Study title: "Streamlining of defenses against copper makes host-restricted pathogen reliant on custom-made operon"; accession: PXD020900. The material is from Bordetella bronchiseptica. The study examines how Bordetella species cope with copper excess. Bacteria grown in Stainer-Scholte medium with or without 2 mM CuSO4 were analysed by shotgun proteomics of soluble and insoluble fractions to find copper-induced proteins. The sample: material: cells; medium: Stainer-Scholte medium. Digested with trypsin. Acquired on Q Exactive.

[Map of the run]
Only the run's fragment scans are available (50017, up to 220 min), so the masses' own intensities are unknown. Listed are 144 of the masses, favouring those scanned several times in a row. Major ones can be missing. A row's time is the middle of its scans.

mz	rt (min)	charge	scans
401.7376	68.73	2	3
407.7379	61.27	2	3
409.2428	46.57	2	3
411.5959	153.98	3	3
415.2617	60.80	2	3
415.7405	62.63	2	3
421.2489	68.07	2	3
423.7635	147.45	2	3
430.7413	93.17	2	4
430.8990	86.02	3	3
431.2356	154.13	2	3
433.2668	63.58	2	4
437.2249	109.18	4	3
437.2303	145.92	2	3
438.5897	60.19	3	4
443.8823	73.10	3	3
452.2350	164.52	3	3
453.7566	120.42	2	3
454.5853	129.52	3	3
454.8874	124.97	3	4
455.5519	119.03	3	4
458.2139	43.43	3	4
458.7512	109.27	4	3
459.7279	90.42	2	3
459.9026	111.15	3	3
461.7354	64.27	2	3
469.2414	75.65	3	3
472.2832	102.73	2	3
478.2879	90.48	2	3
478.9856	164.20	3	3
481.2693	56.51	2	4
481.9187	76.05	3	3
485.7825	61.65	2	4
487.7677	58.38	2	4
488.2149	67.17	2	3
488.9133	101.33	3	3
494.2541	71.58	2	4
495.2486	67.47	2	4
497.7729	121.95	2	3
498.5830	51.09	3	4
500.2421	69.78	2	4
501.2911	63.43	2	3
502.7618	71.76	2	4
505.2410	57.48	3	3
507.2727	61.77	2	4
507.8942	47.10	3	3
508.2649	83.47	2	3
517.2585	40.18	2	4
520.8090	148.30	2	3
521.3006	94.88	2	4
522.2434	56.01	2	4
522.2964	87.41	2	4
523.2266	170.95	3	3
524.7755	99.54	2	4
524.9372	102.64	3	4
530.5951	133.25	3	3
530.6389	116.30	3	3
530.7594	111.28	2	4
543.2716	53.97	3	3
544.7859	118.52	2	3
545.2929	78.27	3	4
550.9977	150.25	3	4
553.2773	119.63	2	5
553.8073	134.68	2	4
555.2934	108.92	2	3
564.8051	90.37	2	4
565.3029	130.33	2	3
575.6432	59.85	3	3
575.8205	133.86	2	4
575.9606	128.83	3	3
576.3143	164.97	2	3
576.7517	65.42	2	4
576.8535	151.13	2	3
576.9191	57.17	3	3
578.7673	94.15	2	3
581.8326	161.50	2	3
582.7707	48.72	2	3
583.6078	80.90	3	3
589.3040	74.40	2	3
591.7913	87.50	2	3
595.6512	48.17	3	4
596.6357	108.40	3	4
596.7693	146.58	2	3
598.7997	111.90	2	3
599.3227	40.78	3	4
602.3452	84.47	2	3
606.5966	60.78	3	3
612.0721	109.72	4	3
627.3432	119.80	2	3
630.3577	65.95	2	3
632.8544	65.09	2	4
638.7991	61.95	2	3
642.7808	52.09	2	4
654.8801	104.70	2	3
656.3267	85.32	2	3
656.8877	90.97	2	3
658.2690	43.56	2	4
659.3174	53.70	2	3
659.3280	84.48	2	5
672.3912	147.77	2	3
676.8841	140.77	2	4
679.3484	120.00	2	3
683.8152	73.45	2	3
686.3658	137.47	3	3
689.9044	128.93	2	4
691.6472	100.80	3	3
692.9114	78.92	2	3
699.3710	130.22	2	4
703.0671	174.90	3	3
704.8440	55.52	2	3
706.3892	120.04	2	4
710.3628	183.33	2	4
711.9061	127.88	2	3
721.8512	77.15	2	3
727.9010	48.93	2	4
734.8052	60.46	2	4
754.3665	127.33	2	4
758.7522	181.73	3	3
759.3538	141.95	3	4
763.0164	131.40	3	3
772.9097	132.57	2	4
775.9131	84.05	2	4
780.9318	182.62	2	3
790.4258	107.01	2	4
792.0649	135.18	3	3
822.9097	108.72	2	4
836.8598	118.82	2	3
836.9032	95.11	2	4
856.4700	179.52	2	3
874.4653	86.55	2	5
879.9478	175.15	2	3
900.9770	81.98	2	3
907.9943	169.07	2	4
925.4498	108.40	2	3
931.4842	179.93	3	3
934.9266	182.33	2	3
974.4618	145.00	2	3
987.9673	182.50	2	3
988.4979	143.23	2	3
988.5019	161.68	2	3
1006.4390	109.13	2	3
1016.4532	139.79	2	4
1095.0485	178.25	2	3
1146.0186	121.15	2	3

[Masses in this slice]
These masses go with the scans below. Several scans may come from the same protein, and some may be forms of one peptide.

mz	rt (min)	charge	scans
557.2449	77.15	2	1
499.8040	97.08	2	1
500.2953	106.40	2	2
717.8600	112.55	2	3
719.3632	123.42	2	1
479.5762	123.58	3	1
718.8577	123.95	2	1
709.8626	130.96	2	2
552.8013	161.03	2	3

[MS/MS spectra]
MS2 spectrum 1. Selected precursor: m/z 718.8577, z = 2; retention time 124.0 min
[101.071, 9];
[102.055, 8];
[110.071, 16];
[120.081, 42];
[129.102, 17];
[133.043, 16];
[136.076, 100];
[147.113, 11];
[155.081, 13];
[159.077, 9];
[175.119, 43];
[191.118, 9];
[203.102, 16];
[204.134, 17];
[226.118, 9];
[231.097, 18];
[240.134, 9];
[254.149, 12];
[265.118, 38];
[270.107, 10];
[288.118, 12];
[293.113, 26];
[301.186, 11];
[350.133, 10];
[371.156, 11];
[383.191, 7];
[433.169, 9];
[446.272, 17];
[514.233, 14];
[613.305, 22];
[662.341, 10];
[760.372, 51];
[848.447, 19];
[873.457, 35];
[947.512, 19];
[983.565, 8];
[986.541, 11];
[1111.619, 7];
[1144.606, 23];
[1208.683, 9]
What each peak is: 175.119 (y1) | 514.233 (y4) | 613.305 (y5) | 760.372 (y6) | 873.457 (y7) | 986.541 (y8) | 1144.606 (y10) | 293.113 (b2) | 350.133 (b3) | 433.169 (b4-H2O) | 265.118 (a2) | 159.077 (int GT) | 270.107 (int EGT-H2O) | 288.118 (int EGT) | 102.055 (E immonium) | 110.071 (H immonium) | 120.081 (F immonium) | 136.076 (Y immonium)
Ranked matches:
1. YEGTLIFVSHDR (prob. 90%)

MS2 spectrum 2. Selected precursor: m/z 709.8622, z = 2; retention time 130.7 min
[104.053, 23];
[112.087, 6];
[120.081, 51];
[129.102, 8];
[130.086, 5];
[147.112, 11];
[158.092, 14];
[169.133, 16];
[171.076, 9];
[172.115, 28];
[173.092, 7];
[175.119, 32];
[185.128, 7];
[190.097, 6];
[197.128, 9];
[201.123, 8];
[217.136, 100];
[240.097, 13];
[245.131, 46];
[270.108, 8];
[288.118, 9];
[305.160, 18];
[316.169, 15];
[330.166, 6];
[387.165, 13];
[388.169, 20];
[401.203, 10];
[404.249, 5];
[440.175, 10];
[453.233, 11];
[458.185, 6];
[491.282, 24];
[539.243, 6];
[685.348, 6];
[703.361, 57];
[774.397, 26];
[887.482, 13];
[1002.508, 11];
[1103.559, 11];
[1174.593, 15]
What each peak is: 147.112 (y1) | 404.249 (y4) | 491.282 (y5) | 703.361 (y7) | 774.397 (y8) | 887.482 (y9) | 1002.508 (y10) | 1103.559 (y11) | 1174.593 (y12) | 245.131 (b2) | 316.169 (b3) | 129.102 (y1-H2O) | 130.086 (y1-NH3) | 685.348 (y7-H2O) | 217.136 (a2) | 173.092 (int AT) | 185.128 (int LA) | 201.123 (int TV) | 270.108 (int ATD-H2O) | 288.118 (int ATD) | 330.166 (int TDL) | 401.203 (int LATD) | 458.185 (int PDSGT) | 104.053 (M immonium)
Ranked matches:
1. MLATDLAPDSGTVK (prob. 99%)

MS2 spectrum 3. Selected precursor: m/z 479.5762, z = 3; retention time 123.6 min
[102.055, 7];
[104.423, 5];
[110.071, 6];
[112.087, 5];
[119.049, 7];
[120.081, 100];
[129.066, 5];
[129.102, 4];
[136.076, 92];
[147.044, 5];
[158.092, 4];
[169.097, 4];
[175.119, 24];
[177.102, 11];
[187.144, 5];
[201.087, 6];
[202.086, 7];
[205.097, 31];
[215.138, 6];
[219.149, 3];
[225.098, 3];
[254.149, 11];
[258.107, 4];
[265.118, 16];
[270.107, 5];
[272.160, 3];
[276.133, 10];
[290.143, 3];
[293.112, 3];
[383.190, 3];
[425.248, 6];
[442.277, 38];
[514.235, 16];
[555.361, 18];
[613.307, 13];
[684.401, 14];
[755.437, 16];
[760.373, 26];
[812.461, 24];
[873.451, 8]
Same neutral mass as scan 1, at another charge and at about the same time. Recurring here: scan 1's b2, y1, y4, y5, y6 and y7.
What each peak is: 175.119 (y1) | 290.143 (y2) | 514.235 (y4) | 613.307 (y5) | 760.373 (y6) | 873.451 (y7) | 293.112 (b2) | 158.092 (y1-NH3) | 265.118 (a2) | 187.144 (int TL-CO) | 215.138 (int TL) | 225.098 (int SH) | 254.149 (int GTL-H2O) | 272.160 (int GTL) | 102.055 (E immonium) | 110.071 (H immonium) | 112.087 (R-NH3 immonium) | 120.081 (F immonium) | 136.076 (Y immonium)
Ranked matches:
1. YEGTLIFVSHDR (prob. 99%)
Another precursor seems to contribute: FGAELPAVR (2+, m/z 480.27): 205.097 (b2) | 276.133 (b3) | 442.277 (y4) | 555.361 (y5) | 684.401 (y6) | 755.437 (y7) | 812.461 (y8)

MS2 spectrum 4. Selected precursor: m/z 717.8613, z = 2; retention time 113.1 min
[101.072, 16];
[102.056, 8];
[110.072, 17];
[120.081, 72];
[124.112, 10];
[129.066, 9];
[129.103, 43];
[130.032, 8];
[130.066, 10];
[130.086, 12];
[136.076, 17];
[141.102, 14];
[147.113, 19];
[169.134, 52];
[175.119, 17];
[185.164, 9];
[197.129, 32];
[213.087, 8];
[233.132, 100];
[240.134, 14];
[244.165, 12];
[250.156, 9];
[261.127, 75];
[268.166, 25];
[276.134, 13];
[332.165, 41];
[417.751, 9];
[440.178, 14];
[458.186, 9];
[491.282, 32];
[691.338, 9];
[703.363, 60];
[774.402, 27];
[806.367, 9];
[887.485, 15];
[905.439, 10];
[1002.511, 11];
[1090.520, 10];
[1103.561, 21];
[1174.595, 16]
Compared with scan 2, this peptide measures about 16.00 Da heavier. The peaks in common include scan 2's y1, y5, y7, y8, y9, y10, y11 and y12. Shifted by that mass: scan 2's b2 to 261.127, b3 to 332.165.
What each peak is: 147.113 (y1) | 491.282 (y5) | 703.363 (y7) | 774.402 (y8) | 887.485 (y9) | 1002.511 (y10) | 1103.561 (y11) | 1174.595 (y12) | 261.127 (b2) | 332.165 (b3) | 129.103 (y1-H2O) | 130.086 (y1-NH3) | 197.129 (b2-CH4SO) | 268.166 (b3-CH4SO) | 233.132 (a2) | 213.087 (int PD) | 458.186 (int PDSGT)
Ranked matches:
1. M[Oxidation]LATDLAPDSGTVK (prob. 99%)

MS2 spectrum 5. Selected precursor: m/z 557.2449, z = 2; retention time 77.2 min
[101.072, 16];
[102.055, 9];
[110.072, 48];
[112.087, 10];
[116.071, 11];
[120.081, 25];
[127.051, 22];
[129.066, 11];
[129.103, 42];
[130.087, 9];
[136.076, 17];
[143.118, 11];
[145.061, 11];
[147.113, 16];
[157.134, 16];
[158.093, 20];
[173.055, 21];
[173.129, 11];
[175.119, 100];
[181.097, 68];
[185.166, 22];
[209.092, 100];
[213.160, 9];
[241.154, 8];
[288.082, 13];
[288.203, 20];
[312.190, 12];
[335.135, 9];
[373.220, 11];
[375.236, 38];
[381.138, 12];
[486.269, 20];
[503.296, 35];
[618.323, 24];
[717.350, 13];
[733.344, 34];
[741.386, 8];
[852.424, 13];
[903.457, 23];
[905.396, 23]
What each peak is: 175.119 (y1) | 288.203 (y2) | 375.236 (y3) | 503.296 (y4) | 618.323 (y5) | 733.344 (y6) | 905.396 (y8) | 209.092 (b2) | 381.138 (b4) | 158.093 (y1-NH3) | 486.269 (y4-NH3) | 181.097 (a2) | 145.061 (int GD-CO) | 173.055 (int GD) | 288.082 (int GDD) | 101.072 (Q immonium) | 112.087 (R-NH3 immonium)
Ranked matches:
1. [Gln->pyro-Glu]-QPGDDDQSIR (prob. 99%)

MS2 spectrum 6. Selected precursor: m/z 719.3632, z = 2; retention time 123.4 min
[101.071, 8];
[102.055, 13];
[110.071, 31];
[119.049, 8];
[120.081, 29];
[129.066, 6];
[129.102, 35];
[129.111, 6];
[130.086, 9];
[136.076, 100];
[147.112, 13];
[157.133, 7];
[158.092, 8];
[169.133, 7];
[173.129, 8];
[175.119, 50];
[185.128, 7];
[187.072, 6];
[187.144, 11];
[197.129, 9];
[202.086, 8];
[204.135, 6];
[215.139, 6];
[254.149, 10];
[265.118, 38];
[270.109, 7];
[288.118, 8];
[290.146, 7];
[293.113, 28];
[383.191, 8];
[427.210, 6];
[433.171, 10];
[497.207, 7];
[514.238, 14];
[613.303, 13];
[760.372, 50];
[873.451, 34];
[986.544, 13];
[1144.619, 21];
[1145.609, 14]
What each peak is: 175.119 (y1) | 290.146 (y2) | 427.210 (y3) | 514.238 (y4) | 613.303 (y5) | 760.372 (y6) | 873.451 (y7) | 986.544 (y8) | 1144.619 (y10) | 293.113 (b2) | 158.092 (y1-NH3) | 497.207 (y4-NH3) | 433.171 (b4-H2O) | 265.118 (a2) | 187.072 (int EG) | 187.144 (int TL-CO) | 197.129 (int TL-H2O) | 215.139 (int TL) | 270.109 (int EGT-H2O) | 288.118 (int EGT) | 102.055 (E immonium) | 110.071 (H immonium) | 120.081 (F immonium) | 136.076 (Y immonium)
Ranked matches:
1. YEGTLIFVSHDR at M+1 (prob. 99%)

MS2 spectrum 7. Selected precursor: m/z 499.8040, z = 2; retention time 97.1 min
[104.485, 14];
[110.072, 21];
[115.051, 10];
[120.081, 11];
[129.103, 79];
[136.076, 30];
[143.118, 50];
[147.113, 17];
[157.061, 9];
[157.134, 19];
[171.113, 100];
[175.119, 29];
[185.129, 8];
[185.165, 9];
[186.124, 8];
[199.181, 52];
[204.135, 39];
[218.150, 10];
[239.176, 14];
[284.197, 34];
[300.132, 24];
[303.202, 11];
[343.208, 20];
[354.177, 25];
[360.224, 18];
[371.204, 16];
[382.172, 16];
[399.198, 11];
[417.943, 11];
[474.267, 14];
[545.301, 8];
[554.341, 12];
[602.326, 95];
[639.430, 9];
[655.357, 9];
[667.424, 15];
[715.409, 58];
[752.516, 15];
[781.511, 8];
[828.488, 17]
What each peak is: 147.113 (y1) | 204.135 (y2) | 303.202 (y3) | 360.224 (y4) | 474.267 (y5) | 545.301 (y6) | 602.326 (y7) | 715.409 (y8) | 828.488 (y9) | 171.113 (b2) | 284.197 (b3) | 129.103 (y1-H2O) | 186.124 (y2-H2O) | 143.118 (a2) | 157.134 (int AI-CO) | 185.129 (int AI) | 300.132 (int GANG)
Ranked matches:
1. VAIIGANGVGK (prob. 99%)

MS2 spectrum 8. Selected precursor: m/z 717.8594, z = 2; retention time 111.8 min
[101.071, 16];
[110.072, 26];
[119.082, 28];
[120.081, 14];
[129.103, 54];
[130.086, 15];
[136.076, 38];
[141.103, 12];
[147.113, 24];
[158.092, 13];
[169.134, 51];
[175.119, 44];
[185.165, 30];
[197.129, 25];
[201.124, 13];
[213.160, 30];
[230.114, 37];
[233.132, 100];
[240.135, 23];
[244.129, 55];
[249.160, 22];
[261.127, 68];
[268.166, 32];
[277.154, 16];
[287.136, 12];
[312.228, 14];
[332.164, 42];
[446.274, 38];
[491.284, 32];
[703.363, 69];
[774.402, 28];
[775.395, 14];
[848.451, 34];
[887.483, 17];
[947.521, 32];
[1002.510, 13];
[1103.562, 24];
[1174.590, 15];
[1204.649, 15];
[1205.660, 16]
The same precursor as scan 4. The peaks in common include scan 4's y1, y5, y7, y8, y9, y10, y11 and y12.
What each peak is: 147.113 (y1) | 491.284 (y5) | 703.363 (y7) | 774.402 (y8) | 887.483 (y9) | 1002.510 (y10) | 1103.562 (y11) | 1174.590 (y12) | 261.127 (b2) | 332.164 (b3) | 129.103 (y1-H2O) | 130.086 (y1-NH3) | 197.129 (b2-CH4SO) | 268.166 (b3-CH4SO) | 233.132 (a2)
Ranked matches:
1. M[Oxidation]LATDLAPDSGTVK (prob. 99%)
Another precursor seems to contribute: TQGTVVSVTDGITR (2+, m/z 717.38): 175.119 (y1) | 230.114 (b2) | 287.136 (b3) | 446.274 (y4) | 848.451 (y8) | 947.521 (y9) | 1204.649 (y12)

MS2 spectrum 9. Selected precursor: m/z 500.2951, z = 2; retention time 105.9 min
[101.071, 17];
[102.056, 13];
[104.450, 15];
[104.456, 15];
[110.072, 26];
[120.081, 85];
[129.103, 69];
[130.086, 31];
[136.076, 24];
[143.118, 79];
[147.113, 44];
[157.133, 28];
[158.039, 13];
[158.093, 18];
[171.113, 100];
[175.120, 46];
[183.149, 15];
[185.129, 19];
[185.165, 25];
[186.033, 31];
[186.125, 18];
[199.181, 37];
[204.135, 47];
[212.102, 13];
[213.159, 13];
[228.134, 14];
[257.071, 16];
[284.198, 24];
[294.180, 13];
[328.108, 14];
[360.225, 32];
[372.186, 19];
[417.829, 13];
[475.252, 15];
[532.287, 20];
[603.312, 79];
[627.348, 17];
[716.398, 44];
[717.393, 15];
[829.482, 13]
Relative to scan 7, the neutral mass is about 0.98 Da heavier. Recurring here: scan 7's b2, b3, y1, y2 and y4. Moved by the same mass: that scan's y5 to 475.252, y7 to 603.312, y8 to 716.398, y9 to 829.482.
What each peak is: 147.113 (y1) | 204.135 (y2) | 360.225 (y4) | 475.252 (y5) | 603.312 (y7) | 716.398 (y8) | 829.482 (y9) | 171.113 (b2) | 284.198 (b3) | 129.103 (y1-H2O) | 130.086 (y1-NH3) | 186.125 (y2-H2O) | 143.118 (a2) | 157.133 (int AI-CO) | 185.129 (int AI)
Ranked matches:
1. VAIIGAN[Deamidated]GVGK (prob. 99%)

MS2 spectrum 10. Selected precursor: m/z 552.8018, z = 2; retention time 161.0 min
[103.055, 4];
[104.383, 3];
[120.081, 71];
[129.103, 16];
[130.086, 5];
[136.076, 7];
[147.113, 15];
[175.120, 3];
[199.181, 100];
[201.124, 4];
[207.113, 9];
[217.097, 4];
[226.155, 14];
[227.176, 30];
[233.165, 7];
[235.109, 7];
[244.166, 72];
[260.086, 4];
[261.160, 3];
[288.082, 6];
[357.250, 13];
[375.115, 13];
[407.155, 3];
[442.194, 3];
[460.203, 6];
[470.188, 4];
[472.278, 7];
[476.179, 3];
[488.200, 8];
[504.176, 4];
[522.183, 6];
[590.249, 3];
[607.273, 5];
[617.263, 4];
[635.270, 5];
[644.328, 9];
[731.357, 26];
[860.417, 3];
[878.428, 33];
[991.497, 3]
What each peak is: 147.113 (y1) | 244.166 (y2) | 357.250 (y3) | 472.278 (y4) | 644.328 (y6) | 731.357 (y7) | 878.428 (y8) | 227.176 (b2) | 129.103 (y1-H2O) | 130.086 (y1-NH3) | 226.155 (y2-H2O) | 860.417 (y8-H2O) | 199.181 (a2) | 207.113 (int FS-CO) | 217.097 (int FS-H2O) | 233.165 (int LF-CO) | 235.109 (int FS) | 260.086 (int SGD) | 261.160 (int LF) | 288.082 (int GDD) | 375.115 (int SGDD) | 407.155 (int FSGD) | 120.081 (F immonium)
Ranked matches:
1. LLFSGDDLPK (prob. 99%)

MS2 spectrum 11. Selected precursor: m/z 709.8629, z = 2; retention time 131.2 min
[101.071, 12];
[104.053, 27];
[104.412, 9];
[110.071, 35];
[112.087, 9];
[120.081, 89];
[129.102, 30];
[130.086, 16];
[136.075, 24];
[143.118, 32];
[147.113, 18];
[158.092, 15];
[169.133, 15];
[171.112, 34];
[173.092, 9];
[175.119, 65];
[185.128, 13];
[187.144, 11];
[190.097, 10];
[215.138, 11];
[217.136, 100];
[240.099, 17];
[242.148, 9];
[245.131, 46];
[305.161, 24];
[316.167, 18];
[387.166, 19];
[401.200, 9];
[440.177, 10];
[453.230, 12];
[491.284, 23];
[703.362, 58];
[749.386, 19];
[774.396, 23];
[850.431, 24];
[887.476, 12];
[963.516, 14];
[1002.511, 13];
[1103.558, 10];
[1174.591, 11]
The same precursor as scan 2. Recurring here: scan 2's y1, y5, y7, y8, y9, y10, y11 and y12.
What each peak is: 147.113 (y1) | 491.284 (y5) | 703.362 (y7) | 774.396 (y8) | 887.476 (y9) | 1002.511 (y10) | 1103.558 (y11) | 1174.591 (y12) | 245.131 (b2) | 316.167 (b3) | 129.102 (y1-H2O) | 130.086 (y1-NH3) | 217.136 (a2) | 401.200 (int LATD) | 104.053 (M immonium)
Ranked matches:
1. MLATDLAPDSGTVK (prob. 99%)

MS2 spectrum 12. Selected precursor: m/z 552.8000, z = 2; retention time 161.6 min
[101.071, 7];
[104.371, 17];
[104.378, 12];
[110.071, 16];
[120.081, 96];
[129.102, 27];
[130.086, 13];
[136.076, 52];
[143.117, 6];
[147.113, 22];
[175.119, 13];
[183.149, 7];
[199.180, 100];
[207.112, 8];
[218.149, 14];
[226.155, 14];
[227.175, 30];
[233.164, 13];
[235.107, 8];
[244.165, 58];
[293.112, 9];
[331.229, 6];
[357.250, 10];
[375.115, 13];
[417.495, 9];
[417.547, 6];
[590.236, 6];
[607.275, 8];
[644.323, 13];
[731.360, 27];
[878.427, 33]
Same precursor as scan 10. Recurring here: scan 10's b2, y1, y2, y3, y6, y7 and y8.
What each peak is: 147.113 (y1) | 244.165 (y2) | 357.250 (y3) | 644.323 (y6) | 731.360 (y7) | 878.427 (y8) | 227.175 (b2) | 129.102 (y1-H2O) | 130.086 (y1-NH3) | 226.155 (y2-H2O) | 199.180 (a2) | 207.112 (int FS-CO) | 235.107 (int FS) | 375.115 (int SGDD) | 120.081 (F immonium)
Ranked matches:
1. LLFSGDDLPK (prob. 99%)

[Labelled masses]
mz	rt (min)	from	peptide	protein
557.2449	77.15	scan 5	[Gln->pyro-Glu]-QPGDDDQSIR	ABC transporter, ATP-binding protein YbiT (A0ABR4RD17)
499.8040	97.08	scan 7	VAIIGANGVGK	ABC transporter, ATP-binding protein YbiT (A0ABR4RD17)
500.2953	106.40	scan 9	VAIIGAN[Deamidated]GVGK	ABC transporter, ATP-binding protein YbiT (A0ABR4RD17)
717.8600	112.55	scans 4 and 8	M[Oxidation]LATDLAPDSGTVK	ABC transporter, ATP-binding protein YbiT (A0ABR4RD17)
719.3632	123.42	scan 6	YEGTLIFVSHDR at M+1	ABC transporter, ATP-binding protein YbiT (A0ABR4RD17)
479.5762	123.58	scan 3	YEGTLIFVSHDR	ABC transporter, ATP-binding protein YbiT (A0ABR4RD17)
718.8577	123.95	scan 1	YEGTLIFVSHDR	ABC transporter, ATP-binding protein YbiT (A0ABR4RD17)
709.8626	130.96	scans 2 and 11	MLATDLAPDSGTVK	ABC transporter, ATP-binding protein YbiT (A0ABR4RD17)
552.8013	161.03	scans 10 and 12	LLFSGDDLPK	ABC transporter, ATP-binding protein YbiT (A0ABR4RD17)

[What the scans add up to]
- Scans 1, 2, 3, 4, 5, 6, 7, 8, 9, 10, 11 and 12: 5 peptides of ABC transporter, ATP-binding protein YbiT (L490_2851, A0ABR4RD17). These scans cover residues 349-359, 365-378, 412-421, 427-436 and 486-497 of its 534 residues.